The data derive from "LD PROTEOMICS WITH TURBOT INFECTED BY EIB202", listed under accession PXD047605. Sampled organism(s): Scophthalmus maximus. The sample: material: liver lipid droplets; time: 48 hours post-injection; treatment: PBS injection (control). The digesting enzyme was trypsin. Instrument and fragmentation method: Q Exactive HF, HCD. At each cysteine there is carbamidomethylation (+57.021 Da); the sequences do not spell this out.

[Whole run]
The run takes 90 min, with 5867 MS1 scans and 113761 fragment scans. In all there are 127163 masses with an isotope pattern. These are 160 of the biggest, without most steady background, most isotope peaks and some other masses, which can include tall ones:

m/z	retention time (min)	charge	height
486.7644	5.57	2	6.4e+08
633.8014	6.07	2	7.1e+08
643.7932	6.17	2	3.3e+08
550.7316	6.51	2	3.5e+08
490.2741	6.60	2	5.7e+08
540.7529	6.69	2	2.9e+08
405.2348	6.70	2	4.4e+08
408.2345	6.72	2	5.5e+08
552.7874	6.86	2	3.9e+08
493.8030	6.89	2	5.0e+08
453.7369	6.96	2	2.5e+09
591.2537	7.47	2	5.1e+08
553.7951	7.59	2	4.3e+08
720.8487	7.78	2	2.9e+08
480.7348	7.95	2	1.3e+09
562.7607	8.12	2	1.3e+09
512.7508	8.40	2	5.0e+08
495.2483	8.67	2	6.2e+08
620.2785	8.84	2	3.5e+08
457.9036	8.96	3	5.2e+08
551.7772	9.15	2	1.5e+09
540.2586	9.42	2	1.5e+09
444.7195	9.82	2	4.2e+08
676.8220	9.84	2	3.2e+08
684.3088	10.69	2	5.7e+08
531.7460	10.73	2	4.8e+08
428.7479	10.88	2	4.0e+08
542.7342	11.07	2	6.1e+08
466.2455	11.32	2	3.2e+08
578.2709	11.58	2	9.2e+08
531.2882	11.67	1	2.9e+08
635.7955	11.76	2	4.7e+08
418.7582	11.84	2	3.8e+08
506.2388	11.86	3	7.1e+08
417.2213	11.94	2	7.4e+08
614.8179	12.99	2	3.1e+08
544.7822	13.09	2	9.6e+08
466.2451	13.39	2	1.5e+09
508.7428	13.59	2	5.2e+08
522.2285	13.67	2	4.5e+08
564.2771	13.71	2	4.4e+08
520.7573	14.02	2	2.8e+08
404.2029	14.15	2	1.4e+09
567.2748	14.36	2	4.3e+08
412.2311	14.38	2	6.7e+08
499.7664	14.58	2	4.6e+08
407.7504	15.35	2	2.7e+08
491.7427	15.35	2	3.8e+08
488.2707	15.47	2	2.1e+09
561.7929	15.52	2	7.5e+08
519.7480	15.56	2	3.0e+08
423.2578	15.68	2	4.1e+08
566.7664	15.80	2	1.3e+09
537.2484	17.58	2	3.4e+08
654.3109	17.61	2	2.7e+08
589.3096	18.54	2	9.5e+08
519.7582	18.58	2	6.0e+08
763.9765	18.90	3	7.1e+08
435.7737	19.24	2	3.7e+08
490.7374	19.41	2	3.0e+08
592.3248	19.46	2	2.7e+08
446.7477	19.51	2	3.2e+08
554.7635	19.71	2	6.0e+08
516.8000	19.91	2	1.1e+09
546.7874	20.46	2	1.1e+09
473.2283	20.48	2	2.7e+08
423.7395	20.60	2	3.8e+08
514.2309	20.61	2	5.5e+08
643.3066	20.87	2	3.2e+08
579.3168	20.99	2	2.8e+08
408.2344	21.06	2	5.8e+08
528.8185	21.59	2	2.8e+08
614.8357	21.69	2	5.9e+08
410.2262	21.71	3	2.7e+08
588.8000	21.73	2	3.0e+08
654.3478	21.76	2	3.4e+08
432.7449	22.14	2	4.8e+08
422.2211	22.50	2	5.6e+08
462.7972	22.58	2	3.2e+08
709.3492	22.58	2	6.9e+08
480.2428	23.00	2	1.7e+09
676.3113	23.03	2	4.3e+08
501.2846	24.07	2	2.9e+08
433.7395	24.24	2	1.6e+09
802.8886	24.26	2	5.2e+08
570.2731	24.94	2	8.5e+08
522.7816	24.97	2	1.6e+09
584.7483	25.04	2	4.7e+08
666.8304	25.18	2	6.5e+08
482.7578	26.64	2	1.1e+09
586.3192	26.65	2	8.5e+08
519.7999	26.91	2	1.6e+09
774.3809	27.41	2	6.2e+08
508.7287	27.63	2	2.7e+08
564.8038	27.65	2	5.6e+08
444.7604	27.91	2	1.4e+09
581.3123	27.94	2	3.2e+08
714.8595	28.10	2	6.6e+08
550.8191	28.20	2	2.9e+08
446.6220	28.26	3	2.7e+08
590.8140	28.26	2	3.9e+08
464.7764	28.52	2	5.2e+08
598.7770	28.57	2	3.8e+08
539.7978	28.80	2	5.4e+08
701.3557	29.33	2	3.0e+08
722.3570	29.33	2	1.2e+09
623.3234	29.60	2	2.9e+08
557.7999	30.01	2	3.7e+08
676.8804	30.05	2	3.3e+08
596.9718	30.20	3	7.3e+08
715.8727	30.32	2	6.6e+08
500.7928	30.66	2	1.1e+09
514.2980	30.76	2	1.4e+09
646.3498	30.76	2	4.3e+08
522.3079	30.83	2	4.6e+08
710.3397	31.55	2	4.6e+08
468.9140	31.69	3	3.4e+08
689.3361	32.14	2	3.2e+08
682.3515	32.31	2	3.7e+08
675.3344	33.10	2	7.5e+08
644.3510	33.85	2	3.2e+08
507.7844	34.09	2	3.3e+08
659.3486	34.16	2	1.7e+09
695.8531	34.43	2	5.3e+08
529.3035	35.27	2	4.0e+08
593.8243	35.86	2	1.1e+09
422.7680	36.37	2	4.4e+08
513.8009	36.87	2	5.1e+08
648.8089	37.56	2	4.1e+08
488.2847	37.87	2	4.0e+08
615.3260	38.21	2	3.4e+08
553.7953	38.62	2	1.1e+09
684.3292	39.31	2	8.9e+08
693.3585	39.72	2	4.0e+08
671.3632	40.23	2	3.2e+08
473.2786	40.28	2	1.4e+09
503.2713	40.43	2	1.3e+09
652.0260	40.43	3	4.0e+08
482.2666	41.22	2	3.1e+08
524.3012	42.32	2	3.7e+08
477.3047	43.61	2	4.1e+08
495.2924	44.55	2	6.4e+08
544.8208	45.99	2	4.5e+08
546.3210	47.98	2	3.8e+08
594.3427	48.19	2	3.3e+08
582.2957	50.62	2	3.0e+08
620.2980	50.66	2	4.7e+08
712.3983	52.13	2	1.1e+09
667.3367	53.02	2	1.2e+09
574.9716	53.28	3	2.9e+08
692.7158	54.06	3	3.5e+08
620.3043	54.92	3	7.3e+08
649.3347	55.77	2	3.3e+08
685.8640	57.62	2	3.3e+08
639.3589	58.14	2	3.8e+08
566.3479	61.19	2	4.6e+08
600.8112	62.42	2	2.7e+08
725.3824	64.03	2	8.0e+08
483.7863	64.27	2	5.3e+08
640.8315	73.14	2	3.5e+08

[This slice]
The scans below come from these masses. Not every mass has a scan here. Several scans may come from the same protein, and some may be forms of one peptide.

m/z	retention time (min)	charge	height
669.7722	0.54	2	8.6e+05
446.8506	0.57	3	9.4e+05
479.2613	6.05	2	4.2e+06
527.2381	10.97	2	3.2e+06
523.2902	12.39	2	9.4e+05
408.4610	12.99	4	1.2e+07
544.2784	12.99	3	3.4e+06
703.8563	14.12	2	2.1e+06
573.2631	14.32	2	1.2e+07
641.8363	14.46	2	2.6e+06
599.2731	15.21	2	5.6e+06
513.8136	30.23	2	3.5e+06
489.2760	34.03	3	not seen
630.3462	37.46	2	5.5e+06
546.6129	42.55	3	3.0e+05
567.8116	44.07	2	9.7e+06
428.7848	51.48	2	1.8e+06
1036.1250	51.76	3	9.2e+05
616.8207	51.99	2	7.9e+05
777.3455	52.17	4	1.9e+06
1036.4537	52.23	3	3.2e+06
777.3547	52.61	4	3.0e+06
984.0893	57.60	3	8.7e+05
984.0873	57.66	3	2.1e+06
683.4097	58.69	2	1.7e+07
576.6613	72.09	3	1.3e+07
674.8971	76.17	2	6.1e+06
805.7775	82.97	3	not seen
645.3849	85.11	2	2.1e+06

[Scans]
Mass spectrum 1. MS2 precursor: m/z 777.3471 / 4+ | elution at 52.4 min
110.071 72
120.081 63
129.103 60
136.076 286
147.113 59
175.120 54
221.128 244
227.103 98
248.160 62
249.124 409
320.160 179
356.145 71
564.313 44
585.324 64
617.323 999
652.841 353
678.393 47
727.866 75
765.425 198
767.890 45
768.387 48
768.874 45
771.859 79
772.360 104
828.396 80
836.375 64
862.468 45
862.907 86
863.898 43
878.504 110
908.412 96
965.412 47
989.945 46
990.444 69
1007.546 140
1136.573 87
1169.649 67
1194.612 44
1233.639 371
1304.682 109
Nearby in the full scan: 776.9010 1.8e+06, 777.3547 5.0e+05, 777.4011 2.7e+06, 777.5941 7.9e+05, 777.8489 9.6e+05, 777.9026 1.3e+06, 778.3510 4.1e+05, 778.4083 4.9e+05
Candidate: RVPDLTECVHGDYLCYYEAEM(ox)QWR
Chance of being right: 90%
Runners-up: none found
Fragment ions: y1 175.120, y6 836.375, y7 965.412, b13(2+) 771.859, b14(2+) 828.396, b15(2+) 908.412, b16(2+) 989.945, b2-NH3(2+) 120.081, b5-NH3 564.313, immonium H 110.071, immonium Y 136.076, b13(2+) isotope 772.360, b16(2+) isotope 990.444
Apparently also in the isolation window: TFAPEEISAM(ox)VLTK (2+, m/z 776.90): y1 147.113, y2 248.160, b2 249.124, b3 320.160, y7 765.425, y8 878.504, y9 1007.546, y11 1233.639, y12 1304.682

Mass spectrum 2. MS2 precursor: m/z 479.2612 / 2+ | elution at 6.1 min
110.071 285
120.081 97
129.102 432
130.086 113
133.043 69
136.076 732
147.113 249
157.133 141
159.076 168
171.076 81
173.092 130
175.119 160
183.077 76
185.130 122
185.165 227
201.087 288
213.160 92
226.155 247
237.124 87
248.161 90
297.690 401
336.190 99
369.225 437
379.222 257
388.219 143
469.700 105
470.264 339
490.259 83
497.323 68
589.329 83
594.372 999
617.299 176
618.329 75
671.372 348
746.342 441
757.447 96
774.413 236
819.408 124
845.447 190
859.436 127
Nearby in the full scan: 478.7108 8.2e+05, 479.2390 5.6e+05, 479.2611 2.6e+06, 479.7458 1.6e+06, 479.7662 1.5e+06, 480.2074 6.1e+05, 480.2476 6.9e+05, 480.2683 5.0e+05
Candidate: EAYPKPPR
Chance of being right: 99%
Runners-up: none found
Fragment ions: y1 175.119, y3 369.225, y4 497.323, y5 594.372, y5(2+) 297.690, y6(2+) 379.222, b2 201.087, b2-H2O 183.077, a2 173.092, int(PK) 226.155, immonium Y 136.076

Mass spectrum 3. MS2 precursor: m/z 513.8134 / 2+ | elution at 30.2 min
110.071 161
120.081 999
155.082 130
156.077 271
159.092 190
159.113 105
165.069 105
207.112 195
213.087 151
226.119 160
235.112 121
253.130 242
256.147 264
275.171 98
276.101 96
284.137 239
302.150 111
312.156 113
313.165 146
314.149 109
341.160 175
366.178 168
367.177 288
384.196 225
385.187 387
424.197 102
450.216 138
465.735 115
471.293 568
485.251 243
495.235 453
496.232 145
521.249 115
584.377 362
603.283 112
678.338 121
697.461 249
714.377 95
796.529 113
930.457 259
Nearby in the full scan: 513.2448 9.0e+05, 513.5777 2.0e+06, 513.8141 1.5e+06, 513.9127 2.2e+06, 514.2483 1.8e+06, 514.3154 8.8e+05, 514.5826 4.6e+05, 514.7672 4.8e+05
Candidate: ETVILPVQK
Chance of being right: 99%
Runners-up: none found
Fragment ions: y2 275.171, y4 471.293, y5 584.377, y6 697.461, y7 796.529, b2-H2O 213.087, b3-H2O 312.156

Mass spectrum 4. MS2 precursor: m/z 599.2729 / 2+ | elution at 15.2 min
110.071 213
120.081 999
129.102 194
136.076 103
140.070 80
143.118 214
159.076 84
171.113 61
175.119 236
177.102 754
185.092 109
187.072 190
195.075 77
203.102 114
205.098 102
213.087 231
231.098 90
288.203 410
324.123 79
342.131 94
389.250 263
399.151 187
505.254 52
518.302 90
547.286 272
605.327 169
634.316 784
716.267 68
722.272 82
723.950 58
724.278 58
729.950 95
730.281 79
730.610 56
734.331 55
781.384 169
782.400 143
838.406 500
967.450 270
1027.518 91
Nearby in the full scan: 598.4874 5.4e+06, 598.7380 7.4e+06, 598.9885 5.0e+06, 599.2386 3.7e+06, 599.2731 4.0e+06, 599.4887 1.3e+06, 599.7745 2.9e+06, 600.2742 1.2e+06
Candidate: ETEGFSGSDLR
Chance of being right: 99%
Runners-up: none found
Fragment ions: y1 175.119, y2 288.203, y5 547.286, y6 634.316, y7 781.384, y8 838.406, y9 967.450, b2 231.098, b2-H2O 213.087, b3-H2O 342.131, b4-H2O 399.151, a2 203.102, int(EG-CO) 159.076, int(GF-CO) 177.102, int(EG) 187.072, int(GF) 205.098, immonium F 120.081

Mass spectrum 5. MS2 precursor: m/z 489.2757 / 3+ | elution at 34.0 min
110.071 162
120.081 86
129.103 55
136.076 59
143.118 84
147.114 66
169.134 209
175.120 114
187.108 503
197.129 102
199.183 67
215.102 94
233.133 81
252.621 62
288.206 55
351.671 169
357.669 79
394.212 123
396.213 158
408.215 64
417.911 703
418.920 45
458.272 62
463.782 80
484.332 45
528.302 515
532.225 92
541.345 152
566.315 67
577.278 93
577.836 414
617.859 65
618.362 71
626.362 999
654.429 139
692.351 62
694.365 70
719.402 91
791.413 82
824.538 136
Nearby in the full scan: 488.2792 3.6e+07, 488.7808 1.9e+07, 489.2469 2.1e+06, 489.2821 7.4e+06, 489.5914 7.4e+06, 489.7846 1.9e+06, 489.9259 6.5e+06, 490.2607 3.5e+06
Candidate: DVPVENITRPLGR
Chance of being right: 90%
Runners-up: none found
Fragment ions: y1 175.120, y8(2+) 463.782, y9(2+) 528.302, y10(2+) 577.836, y11(2+) 626.362, y11(3+) 417.911, b2 215.102, a2 187.108, int(VP-CO) 169.134, int(VP) 197.129

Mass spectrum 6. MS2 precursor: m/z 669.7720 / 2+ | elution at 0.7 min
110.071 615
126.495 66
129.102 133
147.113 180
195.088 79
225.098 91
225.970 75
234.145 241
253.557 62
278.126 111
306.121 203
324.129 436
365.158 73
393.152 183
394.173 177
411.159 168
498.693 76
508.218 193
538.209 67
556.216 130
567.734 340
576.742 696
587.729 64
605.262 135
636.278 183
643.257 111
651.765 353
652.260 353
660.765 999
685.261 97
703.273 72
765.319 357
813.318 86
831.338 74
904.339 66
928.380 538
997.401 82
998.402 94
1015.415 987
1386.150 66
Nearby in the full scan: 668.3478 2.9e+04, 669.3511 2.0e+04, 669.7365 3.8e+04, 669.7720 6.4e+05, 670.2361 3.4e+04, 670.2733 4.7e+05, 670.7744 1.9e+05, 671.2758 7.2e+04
Candidate: EGHSYEQNCSK
Chance of being right: 99%
Runners-up: none found
Fragment ions: y1 147.113, y2 234.145, y3 394.173, y4 508.218, y5 636.278, y6 765.319, y7 928.380, y8 1015.415, y9(2+) 576.742, b3 324.129, b4 411.159, b6 703.273, b7 831.338, y1-H2O 129.102, y8-H2O 997.401, y8-NH3 998.402, y9-H2O(2+) 567.734, b3-H2O 306.121, b4-H2O 393.152, b5-H2O 556.216, b6-H2O 685.261, b7-H2O 813.318, precursor-H2O(2+) 660.765, int(GH) 195.088, int(HS) 225.098, immonium H 110.071

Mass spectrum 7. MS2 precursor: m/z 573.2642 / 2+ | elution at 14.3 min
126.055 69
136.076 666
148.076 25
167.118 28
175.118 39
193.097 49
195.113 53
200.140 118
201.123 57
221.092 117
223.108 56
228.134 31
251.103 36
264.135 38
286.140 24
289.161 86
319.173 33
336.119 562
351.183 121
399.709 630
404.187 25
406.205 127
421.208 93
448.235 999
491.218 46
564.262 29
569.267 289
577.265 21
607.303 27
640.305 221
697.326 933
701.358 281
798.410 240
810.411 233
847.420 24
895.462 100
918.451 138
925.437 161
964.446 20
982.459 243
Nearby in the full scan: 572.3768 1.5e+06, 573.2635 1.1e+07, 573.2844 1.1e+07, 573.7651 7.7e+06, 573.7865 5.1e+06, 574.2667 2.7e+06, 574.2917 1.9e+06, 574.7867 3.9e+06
Candidate: YGDLGAYSSGR
Chance of being right: 99%
Runners-up: none found
Fragment ions: y1 175.118, y3 319.173, y4 406.205, y5 569.267, y6 640.305, y7 697.326, y8 810.411, y9 925.437, y10 982.459, b2 221.092, b3 336.119, b6 577.265, y10-H2O 964.446, a2 193.097, precursor-H2O(2+) 564.262, int(YS-CO) 223.108, int(YS) 251.103, int(GDL) 286.140, immonium Y 136.076

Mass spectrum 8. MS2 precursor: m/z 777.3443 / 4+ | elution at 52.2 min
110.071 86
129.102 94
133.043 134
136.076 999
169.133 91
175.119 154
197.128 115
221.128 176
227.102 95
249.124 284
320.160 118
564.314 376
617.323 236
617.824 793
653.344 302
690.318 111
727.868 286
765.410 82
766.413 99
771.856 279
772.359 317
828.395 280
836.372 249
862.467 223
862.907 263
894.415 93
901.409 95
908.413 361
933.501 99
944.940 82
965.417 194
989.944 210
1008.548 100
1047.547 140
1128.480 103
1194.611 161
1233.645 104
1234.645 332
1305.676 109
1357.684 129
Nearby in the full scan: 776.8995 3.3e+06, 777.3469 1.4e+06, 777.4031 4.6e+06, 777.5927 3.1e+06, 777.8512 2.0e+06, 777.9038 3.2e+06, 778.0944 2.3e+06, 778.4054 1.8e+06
The same precursor as scan 1 and at about the same time. The peaks in common include scan 1's b13(2+), b14(2+), b15(2+), b16(2+), y1, y6 and y7.
Candidate: RVPDLTECVHGDYLCYYEAEM(ox)QWR
Chance of being right: 90%
Runners-up: none found
Fragment ions: y1 175.119, y6 836.372, y7 965.417, y8 1128.480, b12(2+) 690.318, b13(2+) 771.856, b14(2+) 828.395, b15(2+) 908.413, b16(2+) 989.944, b5-NH3 564.314, immonium H 110.071, immonium C(cam) 133.043, immonium Y 136.076, b13(2+) isotope 772.359

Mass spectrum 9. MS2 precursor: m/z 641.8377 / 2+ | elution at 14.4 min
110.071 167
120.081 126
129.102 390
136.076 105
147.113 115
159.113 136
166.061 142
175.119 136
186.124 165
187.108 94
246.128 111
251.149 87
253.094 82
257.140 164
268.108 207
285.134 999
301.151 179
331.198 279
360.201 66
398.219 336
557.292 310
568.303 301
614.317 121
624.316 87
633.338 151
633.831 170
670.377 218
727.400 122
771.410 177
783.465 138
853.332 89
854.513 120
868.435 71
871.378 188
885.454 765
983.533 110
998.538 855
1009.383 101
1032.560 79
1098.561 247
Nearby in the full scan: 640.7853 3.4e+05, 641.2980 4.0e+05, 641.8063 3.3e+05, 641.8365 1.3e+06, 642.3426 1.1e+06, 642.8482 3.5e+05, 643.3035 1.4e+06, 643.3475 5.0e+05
Candidate: FHINQPSVGQR
Chance of being right: 99%
Runners-up: none found
Fragment ions: y1 175.119, y3 360.201, y7 771.410, y8 885.454, y9 998.538, y10(2+) 568.303, b2 285.134, b3 398.219, y8-NH3 868.435, a2 257.140, int(SV-CO) 159.113, int(SV) 187.108, int(HI) 251.149, immonium H 110.071, immonium F 120.081

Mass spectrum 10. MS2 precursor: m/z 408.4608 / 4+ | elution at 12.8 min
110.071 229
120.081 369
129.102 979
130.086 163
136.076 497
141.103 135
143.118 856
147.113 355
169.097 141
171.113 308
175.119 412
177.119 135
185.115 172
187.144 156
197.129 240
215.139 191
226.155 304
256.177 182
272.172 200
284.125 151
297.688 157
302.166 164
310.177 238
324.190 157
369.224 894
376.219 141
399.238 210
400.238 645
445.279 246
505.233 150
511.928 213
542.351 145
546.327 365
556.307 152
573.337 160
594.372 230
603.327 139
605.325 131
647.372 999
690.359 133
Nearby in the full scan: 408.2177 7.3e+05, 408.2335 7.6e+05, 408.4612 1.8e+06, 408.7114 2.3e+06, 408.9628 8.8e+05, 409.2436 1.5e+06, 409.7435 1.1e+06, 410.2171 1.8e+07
Compared with scan 2, this peptide measures about 673.31 Da heavier. Shared peaks include that scan's y1, y3, y5 and y5(2+).
Candidate: PADFDKEAYPKPPR
Chance of being right: 99%
Runners-up: none found
Fragment ions: y1 175.119, y2 272.172, y3 369.224, y3(2+) 185.115, y5 594.372, y5(2+) 297.688, y13(3+) 511.928, b2 169.097, b3 284.125, a2 141.103, immonium F 120.081, immonium Y 136.076

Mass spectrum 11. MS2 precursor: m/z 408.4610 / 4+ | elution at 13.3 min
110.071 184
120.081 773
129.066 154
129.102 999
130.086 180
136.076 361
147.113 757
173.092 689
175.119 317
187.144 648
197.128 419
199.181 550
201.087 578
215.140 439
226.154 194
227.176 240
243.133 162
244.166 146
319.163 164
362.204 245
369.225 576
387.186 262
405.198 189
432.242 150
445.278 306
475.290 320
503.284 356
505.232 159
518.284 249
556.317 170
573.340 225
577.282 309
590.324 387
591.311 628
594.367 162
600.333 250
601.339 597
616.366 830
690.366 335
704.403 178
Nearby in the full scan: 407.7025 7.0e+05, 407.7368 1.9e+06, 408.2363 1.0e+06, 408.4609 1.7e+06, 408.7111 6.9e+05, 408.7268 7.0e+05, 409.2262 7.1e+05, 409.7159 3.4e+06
Same precursor as scan 10 and at about the same time. Shared peaks include scan 10's y1, y3 and y5.
Candidate: PADFDKEAYPKPPR
Chance of being right: 60%
Runners-up: other 40%
Fragment ions: y1 175.119, y3 369.225, y5 594.367, immonium F 120.081, immonium Y 136.076

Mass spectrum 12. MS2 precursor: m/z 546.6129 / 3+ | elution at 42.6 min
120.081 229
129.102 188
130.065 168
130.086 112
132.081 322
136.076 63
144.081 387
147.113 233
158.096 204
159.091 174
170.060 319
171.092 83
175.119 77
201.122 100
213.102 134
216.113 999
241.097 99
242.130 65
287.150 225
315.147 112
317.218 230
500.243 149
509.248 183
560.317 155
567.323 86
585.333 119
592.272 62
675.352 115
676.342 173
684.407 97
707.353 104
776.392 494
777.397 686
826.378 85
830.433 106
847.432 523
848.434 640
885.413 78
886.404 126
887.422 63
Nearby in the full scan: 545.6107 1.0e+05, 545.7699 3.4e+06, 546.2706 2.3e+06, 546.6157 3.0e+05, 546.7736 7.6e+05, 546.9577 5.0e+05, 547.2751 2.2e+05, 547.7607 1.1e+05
Candidate: RLDVTVQSFGWSDK
Chance of being right: 90%
Runners-up: none found
Fragment ions: y1 147.113, y5 592.272, y7 826.378, b5 585.333, b6 684.407, y1-H2O 129.102, y1-NH3 130.086, b5-H2O 567.323, immonium F 120.081, immonium W 159.091

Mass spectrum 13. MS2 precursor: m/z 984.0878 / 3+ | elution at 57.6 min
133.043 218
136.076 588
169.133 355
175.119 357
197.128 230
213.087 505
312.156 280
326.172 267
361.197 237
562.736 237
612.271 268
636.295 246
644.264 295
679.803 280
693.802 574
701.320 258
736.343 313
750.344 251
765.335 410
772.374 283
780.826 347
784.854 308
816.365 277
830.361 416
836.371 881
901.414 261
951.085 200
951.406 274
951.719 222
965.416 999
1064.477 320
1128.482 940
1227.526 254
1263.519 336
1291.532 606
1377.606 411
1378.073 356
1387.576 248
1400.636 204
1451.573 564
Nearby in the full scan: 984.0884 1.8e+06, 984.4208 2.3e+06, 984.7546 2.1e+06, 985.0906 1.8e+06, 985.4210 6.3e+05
Against scan 8, the neutral mass is about 156.11 Da lighter. Recurring here: that scan's y1, y6, y7 and y8. Shifted by that mass, divided by the ion's charge: scan 8's b12(2+) to 612.271 (b11(2+) here), b13(2+) to 693.802 (b12(2+) here), b14(2+) to 750.344 (b13(2+) here), b15(2+) to 830.361 (b14(2+) here).
Candidate: VPDLTECVHGDYLCYYEAEM(ox)QWR
Chance of being right: 99%
Runners-up: none found
Fragment ions: y1 175.119, y2 361.197, y4 636.295, y5 765.335, y6 836.371, y7 965.416, y8 1128.482, y9 1291.532, y10 1451.573, y19(2+) 1263.519, b2 197.128, b3 312.156, b11(2+) 612.271, b12(2+) 693.802, b13(2+) 750.344, b14(2+) 830.361, y6-CH4SO 772.374, y7-CH4SO 901.414, y8-CH4SO 1064.477, y10-CH4SO 1387.576, a2 169.133, int(PD) 213.087, int(PDL) 326.172, immonium C(cam) 133.043, immonium Y 136.076

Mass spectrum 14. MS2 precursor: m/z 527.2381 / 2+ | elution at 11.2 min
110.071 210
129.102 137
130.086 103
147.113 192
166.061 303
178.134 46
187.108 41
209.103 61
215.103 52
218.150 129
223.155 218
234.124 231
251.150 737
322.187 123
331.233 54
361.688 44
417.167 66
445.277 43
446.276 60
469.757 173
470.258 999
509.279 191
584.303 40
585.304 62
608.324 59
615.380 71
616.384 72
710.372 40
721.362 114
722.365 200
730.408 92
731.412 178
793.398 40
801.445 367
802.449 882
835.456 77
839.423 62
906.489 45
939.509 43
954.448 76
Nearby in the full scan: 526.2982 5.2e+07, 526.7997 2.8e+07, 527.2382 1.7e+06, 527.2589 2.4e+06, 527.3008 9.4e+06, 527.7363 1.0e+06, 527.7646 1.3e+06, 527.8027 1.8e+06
Candidate: M(ox)M(ox)AAQAQSAI
Chance of being right: 50%
Runners-up: other 50%
Fragment ions: no assignments
Apparently also in the isolation window: LHADAVNLAK (2+, m/z 526.30): y1 147.113, y2 218.150, b2 251.150, b3 322.187, y3 331.233, y4 445.277, y6 615.380, b7 721.362, y7 730.408, y8 801.445

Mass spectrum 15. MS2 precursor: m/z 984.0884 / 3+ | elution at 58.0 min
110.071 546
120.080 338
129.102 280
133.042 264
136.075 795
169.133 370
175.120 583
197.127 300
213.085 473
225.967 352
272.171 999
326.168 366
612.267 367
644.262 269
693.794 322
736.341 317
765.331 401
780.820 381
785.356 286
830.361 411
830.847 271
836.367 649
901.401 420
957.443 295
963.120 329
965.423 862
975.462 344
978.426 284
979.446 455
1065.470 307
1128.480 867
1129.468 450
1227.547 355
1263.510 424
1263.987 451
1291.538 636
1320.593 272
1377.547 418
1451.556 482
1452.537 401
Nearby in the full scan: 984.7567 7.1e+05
The same precursor as scan 13 and at about the same time. Recurring here: scan 13's y1, y5, y6, y7, y8, y9, y10 and y19(2+).
Candidate: VPDLTECVHGDYLCYYEAEM(ox)QWR
Chance of being right: 99%
Runners-up: none found
Fragment ions: y1 175.120, y5 765.331, y6 836.367, y7 965.423, y8 1128.480, y9 1291.538, y10 1451.556, y19(2+) 1263.510, y21(2+) 1377.547, b2 197.127, b11(2+) 612.267, b12(2+) 693.794, b14(2+) 830.361, a2 169.133, precursor-NH3(3+) 978.426, int(PD) 213.085, int(PDL) 326.168, immonium H 110.071, immonium C(cam) 133.042, immonium Y 136.075

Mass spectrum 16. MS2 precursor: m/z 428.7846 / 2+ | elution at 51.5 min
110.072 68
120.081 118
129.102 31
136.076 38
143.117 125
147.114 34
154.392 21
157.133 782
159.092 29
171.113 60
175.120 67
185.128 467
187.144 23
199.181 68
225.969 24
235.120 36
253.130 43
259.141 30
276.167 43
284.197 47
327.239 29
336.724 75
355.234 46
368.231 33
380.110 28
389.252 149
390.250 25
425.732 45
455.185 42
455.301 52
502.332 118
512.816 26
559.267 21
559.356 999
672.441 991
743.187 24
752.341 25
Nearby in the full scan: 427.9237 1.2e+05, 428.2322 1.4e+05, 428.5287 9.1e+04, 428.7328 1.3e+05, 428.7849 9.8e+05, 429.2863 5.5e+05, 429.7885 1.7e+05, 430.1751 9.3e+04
Candidate: ALLGLLTR
Chance of being right: 99%
Runners-up: none found
Fragment ions: y1 175.120, y2 276.167, y3 389.252, y4 502.332, y5 559.356, y6 672.441, y6(2+) 336.724, b2 185.128, b4 355.234, y2-NH3 259.141, a2 157.133, a4 327.239, int(LG-CO) 143.117, int(LG) 171.113, int(LLG) 284.197

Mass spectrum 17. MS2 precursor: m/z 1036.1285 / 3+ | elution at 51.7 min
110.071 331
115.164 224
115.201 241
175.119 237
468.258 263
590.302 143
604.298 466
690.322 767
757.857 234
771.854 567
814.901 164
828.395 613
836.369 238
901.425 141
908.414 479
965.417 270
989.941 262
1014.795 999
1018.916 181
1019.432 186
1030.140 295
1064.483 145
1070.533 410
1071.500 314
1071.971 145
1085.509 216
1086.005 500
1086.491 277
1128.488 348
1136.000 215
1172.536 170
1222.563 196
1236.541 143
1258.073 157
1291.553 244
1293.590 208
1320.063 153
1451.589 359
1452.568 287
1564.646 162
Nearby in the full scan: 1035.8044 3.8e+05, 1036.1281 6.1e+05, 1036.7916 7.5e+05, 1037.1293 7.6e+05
The same neutral mass as scan 1, at another charge. The peaks in common include that scan's b13(2+), b14(2+), b15(2+), b16(2+), y1, y6 and y7.
Candidate: RVPDLTECVHGDYLCYYEAEM(ox)QWR
Chance of being right: 90%
Runners-up: none found
Fragment ions: y1 175.119, y6 836.369, y7 965.417, y8 1128.488, y9 1291.553, y10 1451.589, y11 1564.646, y15(2+) 1018.916, y20(2+) 1320.063, b4 468.258, b9 1070.533, b10(2+) 604.298, b12(2+) 690.322, b13(2+) 771.854, b14(2+) 828.395, b15(2+) 908.414, b16(2+) 989.941, b18(2+) 1136.000, y8-CH4SO 1064.483, precursor-CH4SO(3+) 1014.795, immonium H 110.071

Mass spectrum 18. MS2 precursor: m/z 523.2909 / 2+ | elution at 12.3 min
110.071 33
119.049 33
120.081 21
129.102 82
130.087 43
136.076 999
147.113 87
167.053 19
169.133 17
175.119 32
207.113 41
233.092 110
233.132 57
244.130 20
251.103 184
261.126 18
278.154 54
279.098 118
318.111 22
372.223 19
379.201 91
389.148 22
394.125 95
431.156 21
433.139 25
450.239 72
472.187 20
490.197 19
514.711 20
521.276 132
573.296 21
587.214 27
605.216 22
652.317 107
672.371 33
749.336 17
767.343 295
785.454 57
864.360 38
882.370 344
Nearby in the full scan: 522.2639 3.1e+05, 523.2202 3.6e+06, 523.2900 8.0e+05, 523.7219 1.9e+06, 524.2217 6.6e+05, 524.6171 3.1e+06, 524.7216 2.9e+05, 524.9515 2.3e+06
Candidate: M(ox)ILVNSPQK
Chance of being right: 90%
Runners-up: none found
Fragment ions: y1 147.113, y3 372.223, y5 573.296, y6 672.371, y7 785.454, b2 261.126, y1-H2O 129.102, y1-NH3 130.087, a2 233.132

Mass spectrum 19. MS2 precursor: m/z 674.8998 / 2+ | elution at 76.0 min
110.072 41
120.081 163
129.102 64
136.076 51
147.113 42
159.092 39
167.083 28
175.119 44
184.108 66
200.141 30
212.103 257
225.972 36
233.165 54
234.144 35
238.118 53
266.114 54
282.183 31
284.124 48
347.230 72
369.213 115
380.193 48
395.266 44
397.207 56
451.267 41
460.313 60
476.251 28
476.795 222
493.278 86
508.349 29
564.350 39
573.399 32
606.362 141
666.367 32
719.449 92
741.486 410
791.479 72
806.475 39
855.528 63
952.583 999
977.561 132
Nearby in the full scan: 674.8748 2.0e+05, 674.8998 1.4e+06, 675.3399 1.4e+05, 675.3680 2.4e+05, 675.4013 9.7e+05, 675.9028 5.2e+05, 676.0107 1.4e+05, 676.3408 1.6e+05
Candidate: (pyro)-QTALPNPALILSK
Chance of being right: 90%
Runners-up: none found
Fragment ions: y1 147.113, y2 234.144, y3 347.230, y4 460.313, y5 573.399, y7 741.486, y8 855.528, y9 952.583, y9(2+) 476.795, b3 284.124, b4 397.207, y1-H2O 129.102, b3-H2O 266.114, b5-H2O 476.251, a4 369.213, int(PN-CO) 184.108, int(PN) 212.103, int(ALP) 282.183, int(PNPA) 380.193, int(PALI) 395.266, int(PNPAL) 493.278, int(PALIL) 508.349, int(PNPALI) 606.362
Apparently also in the isolation window: GGGSLWNLIYLR (2+, m/z 674.87): y1 175.119, y3 451.267, y4 564.350, y6 791.479, y7 977.561

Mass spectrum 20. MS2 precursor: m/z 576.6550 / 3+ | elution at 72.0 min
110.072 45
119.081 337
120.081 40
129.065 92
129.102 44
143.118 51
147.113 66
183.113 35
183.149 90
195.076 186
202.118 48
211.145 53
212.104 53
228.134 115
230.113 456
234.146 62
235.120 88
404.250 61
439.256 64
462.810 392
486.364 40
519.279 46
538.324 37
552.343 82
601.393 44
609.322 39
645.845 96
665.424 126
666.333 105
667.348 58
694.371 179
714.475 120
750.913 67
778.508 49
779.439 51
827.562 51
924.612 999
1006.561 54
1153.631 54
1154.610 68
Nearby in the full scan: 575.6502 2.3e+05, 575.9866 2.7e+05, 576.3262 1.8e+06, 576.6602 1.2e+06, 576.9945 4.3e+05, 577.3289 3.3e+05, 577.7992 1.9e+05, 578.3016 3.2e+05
Candidate: GAVLPHFNLLFDGLSK
Chance of being right: 99%
Runners-up: none found
Fragment ions: y1 147.113, y2 234.146, y4 404.250, y5 519.279, y7 779.439, y9 1006.561, y10 1153.631, y11(2+) 645.845, y12(2+) 694.371, y13(2+) 750.913, b2 129.065, b3 228.134, y1-H2O 129.102, immonium H 110.072, immonium F 120.081
Apparently also in the isolation window: TQPIIDILLK (2+, m/z 577.36): b2 230.113, y4 486.364, y5 601.393, y6 714.475, y7 827.562, y8 924.612

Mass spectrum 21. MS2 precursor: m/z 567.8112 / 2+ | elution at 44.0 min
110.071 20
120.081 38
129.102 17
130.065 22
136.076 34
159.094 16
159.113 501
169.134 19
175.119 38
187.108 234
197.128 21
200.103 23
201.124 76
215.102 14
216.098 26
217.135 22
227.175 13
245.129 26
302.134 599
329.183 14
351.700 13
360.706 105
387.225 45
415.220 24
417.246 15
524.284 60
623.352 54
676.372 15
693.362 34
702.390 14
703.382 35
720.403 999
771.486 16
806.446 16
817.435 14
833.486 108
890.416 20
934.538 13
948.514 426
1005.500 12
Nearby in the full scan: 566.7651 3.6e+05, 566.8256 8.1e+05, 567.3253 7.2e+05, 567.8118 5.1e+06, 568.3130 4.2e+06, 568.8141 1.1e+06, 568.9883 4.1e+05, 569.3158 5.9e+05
Candidate: SVDLPVTTFR
Chance of being right: 99%
Runners-up: none found
Fragment ions: y1 175.119, y4 524.284, y5 623.352, y6 720.403, y6(2+) 360.706, y7 833.486, y7(2+) 417.246, y8 948.514, b2 187.108, b3 302.134, b4 415.220, y6-H2O 702.390, y6-NH3 703.382, y6-H2O(2+) 351.700, a2 159.113, a4 387.225, int(PV-CO) 169.134, int(PV) 197.128, int(VT) 201.124, int(VD) 215.102, immonium F 120.081

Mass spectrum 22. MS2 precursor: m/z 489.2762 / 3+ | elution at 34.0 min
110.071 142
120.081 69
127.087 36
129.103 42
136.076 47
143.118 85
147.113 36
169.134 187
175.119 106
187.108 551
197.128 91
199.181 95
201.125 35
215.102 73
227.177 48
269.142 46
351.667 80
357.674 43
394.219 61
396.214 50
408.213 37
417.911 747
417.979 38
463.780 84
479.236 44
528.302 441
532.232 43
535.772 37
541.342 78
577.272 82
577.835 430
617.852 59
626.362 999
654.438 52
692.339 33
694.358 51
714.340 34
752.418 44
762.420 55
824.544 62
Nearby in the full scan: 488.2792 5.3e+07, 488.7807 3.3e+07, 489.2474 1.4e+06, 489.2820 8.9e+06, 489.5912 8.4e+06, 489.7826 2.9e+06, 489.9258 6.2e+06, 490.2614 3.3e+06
Same precursor as scan 5 and at about the same time. Recurring here: that scan's b2, y1, y8(2+), y9(2+), y10(2+), y11(2+) and y11(3+).
Candidate: DVPVENITRPLGR
Chance of being right: 95%
Runners-up: none found
Fragment ions: y1 175.119, y8(2+) 463.780, y9(2+) 528.302, y10(2+) 577.835, y11(2+) 626.362, y11(3+) 417.911, b2 215.102, a2 187.108, int(VP-CO) 169.134, int(VP) 197.128

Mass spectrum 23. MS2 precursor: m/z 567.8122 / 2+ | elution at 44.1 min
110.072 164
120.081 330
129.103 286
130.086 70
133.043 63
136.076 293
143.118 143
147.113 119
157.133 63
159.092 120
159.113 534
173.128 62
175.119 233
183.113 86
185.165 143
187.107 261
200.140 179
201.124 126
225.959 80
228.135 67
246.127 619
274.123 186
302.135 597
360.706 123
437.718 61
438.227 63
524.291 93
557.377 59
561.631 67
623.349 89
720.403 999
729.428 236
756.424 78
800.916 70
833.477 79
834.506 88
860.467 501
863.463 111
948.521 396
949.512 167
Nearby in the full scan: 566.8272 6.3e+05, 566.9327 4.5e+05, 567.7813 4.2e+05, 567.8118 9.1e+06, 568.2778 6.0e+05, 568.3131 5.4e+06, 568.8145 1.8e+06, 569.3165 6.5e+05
Same precursor as scan 21 and at about the same time. Shared peaks include that scan's b3, y1, y4, y5, y6, y6(2+), y7 and y8.
Candidate: SVDLPVTTFR
Chance of being right: 99%
Runners-up: none found
Fragment ions: y1 175.119, y4 524.291, y5 623.349, y6 720.403, y6(2+) 360.706, y7 833.477, y8 948.521, b2 187.107, b3 302.135, a2 159.113, int(VT-CO) 173.128, int(VT-H2O) 183.113, int(VT) 201.124, immonium F 120.081

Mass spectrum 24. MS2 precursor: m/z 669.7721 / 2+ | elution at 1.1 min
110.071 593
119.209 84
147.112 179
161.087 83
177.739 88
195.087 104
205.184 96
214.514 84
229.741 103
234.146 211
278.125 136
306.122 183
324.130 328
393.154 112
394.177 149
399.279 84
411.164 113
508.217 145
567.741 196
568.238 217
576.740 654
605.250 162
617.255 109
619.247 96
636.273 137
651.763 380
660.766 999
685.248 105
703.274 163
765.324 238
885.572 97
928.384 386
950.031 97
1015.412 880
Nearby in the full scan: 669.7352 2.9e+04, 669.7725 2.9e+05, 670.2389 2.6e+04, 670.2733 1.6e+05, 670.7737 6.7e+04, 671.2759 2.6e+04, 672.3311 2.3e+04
The same precursor as scan 6 and at about the same time. Shared peaks include scan 6's y2, y3, y4, y5, y6, y7, y8 and y9(2+).
Candidate: EGHSYEQNCSK
Chance of being right: 99%
Runners-up: none found
Fragment ions: y1 147.112, y2 234.146, y3 394.177, y4 508.217, y5 636.273, y6 765.324, y7 928.384, y8 1015.412, y9(2+) 576.740, y10(2+) 605.250, b3 324.130, b4 411.164, b6 703.274, y5-NH3 619.247, y9-H2O(2+) 567.741, b3-H2O 306.122, b4-H2O 393.154, b6-H2O 685.248, precursor-H2O(2+) 660.766, int(GH) 195.087, immonium H 110.071, y9-H2O(2+) isotope 568.238

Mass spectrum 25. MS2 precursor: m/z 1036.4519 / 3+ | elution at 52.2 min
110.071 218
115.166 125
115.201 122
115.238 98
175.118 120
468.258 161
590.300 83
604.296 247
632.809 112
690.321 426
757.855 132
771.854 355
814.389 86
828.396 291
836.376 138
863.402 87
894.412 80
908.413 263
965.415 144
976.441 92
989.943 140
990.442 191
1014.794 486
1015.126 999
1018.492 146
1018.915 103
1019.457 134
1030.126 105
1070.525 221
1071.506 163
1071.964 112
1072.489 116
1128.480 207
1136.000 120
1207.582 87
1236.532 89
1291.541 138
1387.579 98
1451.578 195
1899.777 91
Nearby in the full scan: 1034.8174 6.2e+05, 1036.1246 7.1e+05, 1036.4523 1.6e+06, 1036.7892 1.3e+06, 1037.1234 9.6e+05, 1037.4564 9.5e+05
Candidate: RVPDLTECVHGDYLCYYEAEM(ox)QWR as its M+1 isotope
Chance of being right: 95%
Runners-up: none found
Fragment ions: y1 175.118, y6 836.376, y7 965.415, y8 1128.480, y9 1291.541, y10 1451.578, y14 1899.777, y15(2+) 1018.915, b4 468.258, b9 1070.525, b10 1207.582, b10(2+) 604.296, b11(2+) 632.809, b12(2+) 690.321, b13(2+) 771.854, b14(2+) 828.396, b15(2+) 908.413, b16(2+) 989.943, b18(2+) 1136.000, y10-CH4SO 1387.579, precursor-CH4SO(3+) 1014.794, precursor-H2O(3+) 1030.126, immonium H 110.071, b16(2+) isotope 990.442, precursor-CH4SO(3+) isotope 1015.126

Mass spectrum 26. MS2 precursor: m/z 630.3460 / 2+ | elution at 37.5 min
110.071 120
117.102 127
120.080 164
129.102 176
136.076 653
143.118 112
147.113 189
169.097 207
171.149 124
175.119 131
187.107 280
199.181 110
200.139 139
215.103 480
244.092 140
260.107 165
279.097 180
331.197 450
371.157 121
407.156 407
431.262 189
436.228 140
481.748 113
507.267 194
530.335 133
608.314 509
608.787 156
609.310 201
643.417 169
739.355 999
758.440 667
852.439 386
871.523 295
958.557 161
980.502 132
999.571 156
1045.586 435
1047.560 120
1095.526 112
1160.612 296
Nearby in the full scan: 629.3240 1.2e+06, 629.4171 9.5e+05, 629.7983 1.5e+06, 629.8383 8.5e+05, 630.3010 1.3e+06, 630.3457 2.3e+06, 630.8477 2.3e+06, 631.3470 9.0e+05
Candidate: VDSSIDLVNVAK
Chance of being right: 99%
Runners-up: none found
Fragment ions: y1 147.113, y4 431.262, y5 530.335, y6 643.417, y7 758.440, y8 871.523, y9 958.557, y10 1045.586, y11 1160.612, b2 215.103, y1-H2O 129.102, y2-H2O 200.139, b4-H2O 371.157, a2 187.107
Apparently also in the isolation window: YDQIMTAFGGR (2+, m/z 629.80): y1 175.119, b2 279.097, b3 407.156, y4 436.228, y5 507.267, y6 608.314, y7 739.355, y8 852.439, y9 980.502, y10 1095.526

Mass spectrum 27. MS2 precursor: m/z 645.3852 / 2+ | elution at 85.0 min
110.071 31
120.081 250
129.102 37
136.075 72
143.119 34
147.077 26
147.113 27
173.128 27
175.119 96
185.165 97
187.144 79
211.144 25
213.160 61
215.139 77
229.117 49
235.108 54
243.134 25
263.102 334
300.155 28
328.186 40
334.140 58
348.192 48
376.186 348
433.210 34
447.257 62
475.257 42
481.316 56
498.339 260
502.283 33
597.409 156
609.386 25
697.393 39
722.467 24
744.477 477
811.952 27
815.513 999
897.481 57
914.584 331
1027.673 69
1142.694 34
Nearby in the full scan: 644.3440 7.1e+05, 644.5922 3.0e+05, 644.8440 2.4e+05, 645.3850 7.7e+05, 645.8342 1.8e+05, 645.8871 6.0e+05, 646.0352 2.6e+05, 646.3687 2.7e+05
Candidate: FDLVAFVPLLR
Chance of being right: 99%
Runners-up: none found
Fragment ions: y1 175.119, y4 498.339, y5 597.409, y6 744.477, y7 815.513, y8 914.584, y9 1027.673, y10 1142.694, b2 263.102, b3 376.186, b4 475.257, y4-NH3 481.316, a2 235.108, a3 348.192, int(LV-CO) 185.165, int(PL) 211.144, int(LV) 213.160, int(DL) 229.117, int(DLV) 328.186, immonium F 120.081

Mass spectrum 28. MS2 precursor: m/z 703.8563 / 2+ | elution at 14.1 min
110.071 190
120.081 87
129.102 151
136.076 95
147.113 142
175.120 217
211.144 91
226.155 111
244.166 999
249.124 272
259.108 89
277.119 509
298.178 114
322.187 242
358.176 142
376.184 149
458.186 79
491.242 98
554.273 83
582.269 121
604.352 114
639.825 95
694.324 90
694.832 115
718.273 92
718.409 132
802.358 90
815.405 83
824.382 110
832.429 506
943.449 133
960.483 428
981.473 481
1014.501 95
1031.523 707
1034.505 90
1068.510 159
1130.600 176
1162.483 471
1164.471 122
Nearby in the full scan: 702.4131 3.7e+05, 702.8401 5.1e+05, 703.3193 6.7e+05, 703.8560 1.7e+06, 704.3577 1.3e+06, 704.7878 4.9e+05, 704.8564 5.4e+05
Candidate: EFVAQNNSTQIR
Chance of being right: 99%
Runners-up: none found
Fragment ions: y1 175.120, y5 604.352, y7 832.429, y8 960.483, y9 1031.523, y10 1130.600, b2 277.119, b3 376.184, y7-NH3 815.405, y8-NH3 943.449, y9-NH3 1014.501, b2-H2O 259.108, b3-H2O 358.176, a2 249.124, immonium F 120.081

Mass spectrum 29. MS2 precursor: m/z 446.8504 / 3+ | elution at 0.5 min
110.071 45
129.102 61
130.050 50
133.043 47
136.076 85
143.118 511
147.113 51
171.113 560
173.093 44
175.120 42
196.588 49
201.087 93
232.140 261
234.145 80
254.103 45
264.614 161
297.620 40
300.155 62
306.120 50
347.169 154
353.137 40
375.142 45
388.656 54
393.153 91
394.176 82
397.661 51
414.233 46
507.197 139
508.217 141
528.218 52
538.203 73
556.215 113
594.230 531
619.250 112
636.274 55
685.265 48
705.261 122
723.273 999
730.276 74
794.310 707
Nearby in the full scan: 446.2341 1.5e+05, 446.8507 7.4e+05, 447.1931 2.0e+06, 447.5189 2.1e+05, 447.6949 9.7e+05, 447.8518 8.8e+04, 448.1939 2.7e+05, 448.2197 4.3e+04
Same neutral mass as scan 6, in a different charge state and at about the same time. The peaks in common include that scan's y1, y2, y3, y4 and y5.
Candidate: EGHSYEQNCSK
Chance of being right: 99%
Runners-up: none found
Fragment ions: y1 147.113, y2 234.145, y3 394.176, y4 508.217, y5 636.274, y1-H2O 129.102, y5-NH3 619.250, b3-H2O 306.120, b4-H2O 393.153, b5-H2O 556.215, immonium H 110.071, immonium C(cam) 133.043, immonium Y 136.076

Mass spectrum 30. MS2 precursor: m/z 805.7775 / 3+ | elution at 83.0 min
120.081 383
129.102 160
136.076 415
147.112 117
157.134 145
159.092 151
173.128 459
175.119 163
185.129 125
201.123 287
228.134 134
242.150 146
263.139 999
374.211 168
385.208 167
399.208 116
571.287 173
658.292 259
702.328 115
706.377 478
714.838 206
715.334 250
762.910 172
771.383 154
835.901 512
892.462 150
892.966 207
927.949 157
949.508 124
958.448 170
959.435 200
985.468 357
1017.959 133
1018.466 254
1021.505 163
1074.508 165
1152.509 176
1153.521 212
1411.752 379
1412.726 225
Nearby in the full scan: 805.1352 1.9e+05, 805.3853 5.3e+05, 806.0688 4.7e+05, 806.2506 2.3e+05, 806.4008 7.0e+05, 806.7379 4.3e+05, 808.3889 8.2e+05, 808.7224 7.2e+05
Candidate: ALYGLLM(ox)LLPQSQAFQLLSHR
Chance of being right: 90%
Runners-up: none found
Fragment ions: y1 175.119, y3 399.208, y12 1411.752, y12(2+) 706.377, y13(2+) 762.910, y15(2+) 892.966, y16(2+) 949.508, b2 185.129, a2 157.134, int(LLM(ox)) 374.211, immonium F 120.081, immonium Y 136.076

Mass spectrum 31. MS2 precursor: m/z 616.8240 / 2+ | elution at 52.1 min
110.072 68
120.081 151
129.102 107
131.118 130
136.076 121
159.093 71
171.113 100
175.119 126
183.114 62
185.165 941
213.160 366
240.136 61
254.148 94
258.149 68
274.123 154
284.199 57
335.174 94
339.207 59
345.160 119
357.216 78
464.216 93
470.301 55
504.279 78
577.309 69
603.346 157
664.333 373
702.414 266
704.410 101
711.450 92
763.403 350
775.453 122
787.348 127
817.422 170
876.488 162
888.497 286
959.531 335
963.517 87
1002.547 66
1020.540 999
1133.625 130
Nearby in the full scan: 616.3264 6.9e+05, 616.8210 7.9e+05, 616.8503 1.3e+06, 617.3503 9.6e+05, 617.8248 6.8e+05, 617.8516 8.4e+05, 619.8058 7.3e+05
Candidate: LCAWVVSELR
Chance of being right: 99%
Runners-up: none found
Fragment ions: y1 175.119, y4 504.279, y5 603.346, y6 702.414, y7 888.497, y8 959.531, b2 274.123, b3 345.160, immonium W 159.093
Apparently also in the isolation window: VLGSLVSLEMGK (2+, m/z 616.85): b2 213.160, y3 335.174, b4 357.216, y4 464.216, b5 470.301, y6 664.333, y7 763.403, y8 876.488, y9 963.517, y10 1020.540, y11 1133.625

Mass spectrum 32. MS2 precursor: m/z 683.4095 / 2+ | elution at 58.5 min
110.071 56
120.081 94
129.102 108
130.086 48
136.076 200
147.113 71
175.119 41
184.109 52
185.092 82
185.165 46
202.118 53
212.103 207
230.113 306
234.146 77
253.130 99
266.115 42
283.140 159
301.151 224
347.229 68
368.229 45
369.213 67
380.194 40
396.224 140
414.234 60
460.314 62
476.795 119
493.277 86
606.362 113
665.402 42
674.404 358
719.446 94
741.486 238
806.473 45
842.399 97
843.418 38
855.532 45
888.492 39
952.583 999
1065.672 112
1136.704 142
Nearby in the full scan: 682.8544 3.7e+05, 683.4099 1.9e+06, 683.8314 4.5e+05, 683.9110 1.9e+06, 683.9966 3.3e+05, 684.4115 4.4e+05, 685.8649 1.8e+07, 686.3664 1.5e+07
Compared with scan 19, the neutral mass is about 17.02 Da heavier. The peaks in common include scan 19's y1, y2, y3, y4, y7, y8, y9 and y9(2+). Shifted by that mass: scan 19's b3 to 301.151, b4 to 414.234.
Candidate: QTALPNPALILSK
Chance of being right: 99%
Runners-up: none found
Fragment ions: y1 147.113, y2 234.146, y3 347.229, y4 460.314, y7 741.486, y8 855.532, y9 952.583, y9(2+) 476.795, y10 1065.672, y11 1136.704, b2 230.113, b3 301.151, b4 414.234, y1-H2O 129.102, y1-NH3 130.086, b2-H2O 212.103, b3-H2O 283.140, b4-H2O 396.224, b5-H2O 493.277, b9-H2O 888.492, a2 202.118, precursor-H2O(2+) 674.404, int(PNPA) 380.194, int(PNPALI) 606.362

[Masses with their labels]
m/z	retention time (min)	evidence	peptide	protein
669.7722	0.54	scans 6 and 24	EGHSYEQNCSK	NDUFB10
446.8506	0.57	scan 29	EGHSYEQNCSK	NDUFB10
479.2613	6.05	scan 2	EAYPKPPR	NDUFB10
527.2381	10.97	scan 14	M(ox)M(ox)AAQAQSAI (only a guess)	NDUFB10, if the peptide is right
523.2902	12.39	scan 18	M(ox)ILVNSPQK	C2H2-type domain-containing protein (A0A2U9CHY3)
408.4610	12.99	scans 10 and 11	PADFDKEAYPKPPR	NDUFB10
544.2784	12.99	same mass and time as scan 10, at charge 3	PADFDKEAYPKPPR	NDUFB10
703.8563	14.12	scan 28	EFVAQNNSTQIR	Protein VAC14 homolog (A0A2U9CTA7)
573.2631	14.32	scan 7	YGDLGAYSSGR	NDUFB10
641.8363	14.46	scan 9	FHINQPSVGQR	Outer mitochondrial transmembrane helix translocase (A0A2U9CPX3)
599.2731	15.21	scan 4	ETEGFSGSDLR	Outer mitochondrial transmembrane helix translocase (A0A2U9CPX3)
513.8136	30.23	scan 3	ETVILPVQK	Outer mitochondrial transmembrane helix translocase (A0A2U9CPX3)
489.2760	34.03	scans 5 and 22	DVPVENITRPLGR	Outer mitochondrial transmembrane helix translocase (A0A2U9CPX3)
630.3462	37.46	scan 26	VDSSIDLVNVAK	Outer mitochondrial transmembrane helix translocase (A0A2U9CPX3)
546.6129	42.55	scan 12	RLDVTVQSFGWSDK	C2H2-type domain-containing protein (A0A2U9CHY3)
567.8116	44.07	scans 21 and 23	SVDLPVTTFR	NDUFB10
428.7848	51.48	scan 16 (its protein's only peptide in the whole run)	ALLGLLTR	GPI-anchor transamidase component GPAA1 (A0A2U9BJY3) (rests on one peptide)
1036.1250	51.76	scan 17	RVPDLTECVHGDYLCYYEAEM(ox)QWR	NDUFB10
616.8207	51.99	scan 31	LCAWVVSELR	C2H2-type domain-containing protein (A0A2U9CHY3)
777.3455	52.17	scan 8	RVPDLTECVHGDYLCYYEAEM(ox)QWR	NDUFB10
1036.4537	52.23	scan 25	RVPDLTECVHGDYLCYYEAEM(ox)QWR as its M+1 isotope	NDUFB10
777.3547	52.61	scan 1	RVPDLTECVHGDYLCYYEAEM(ox)QWR	NDUFB10
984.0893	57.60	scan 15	VPDLTECVHGDYLCYYEAEM(ox)QWR	NDUFB10
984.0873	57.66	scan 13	VPDLTECVHGDYLCYYEAEM(ox)QWR	NDUFB10
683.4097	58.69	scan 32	QTALPNPALILSK	NDUFB10
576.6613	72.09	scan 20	GAVLPHFNLLFDGLSK	Protein VAC14 homolog (A0A2U9CTA7)
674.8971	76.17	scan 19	(pyro)-QTALPNPALILSK	NDUFB10
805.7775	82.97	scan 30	ALYGLLM(ox)LLPQSQAFQLLSHR	Protein VAC14 homolog (A0A2U9CTA7)
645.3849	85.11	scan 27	FDLVAFVPLLR	Protein VAC14 homolog (A0A2U9CTA7)

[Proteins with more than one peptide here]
- Scans 1, 2, 6, 7, 8, 10, 13, 15, 17, 19, 21, 23, 24, 25, 29 and 32: 8 peptides of NADH dehydrogenase [ubiquinone] 1 beta subcomplex subunit 10 (NDUFB10, A0A2U9CSA9). These scans cover residues 2-15, 23-35, 40-49, 70-93, 117-127 and 143-153 of its 172 residues. Scans 11 and 14 may belong here too.
- Scans 3, 4, 5, 9, 22 and 26: 5 peptides of Outer mitochondrial transmembrane helix translocase (SMAX5B_007234, A0A2U9CPX3). These scans cover residues 220-232, 324-332, 474-484 and 497-519 of its 580 residues.
- Scans 12, 18 and 31: 3 peptides of C2H2-type domain-containing protein (SMAX5B_008633, A0A2U9CHY3). These scans cover residues 40-49, 119-127 and 219-232 of its 1123 residues.
- Scans 20, 27, 28 and 30: 4 peptides of Protein VAC14 homolog (F2P81_015108, A0A2U9CTA7). These scans cover residues 39-50, 126-141, 171-181 and 699-719 of its 790 residues.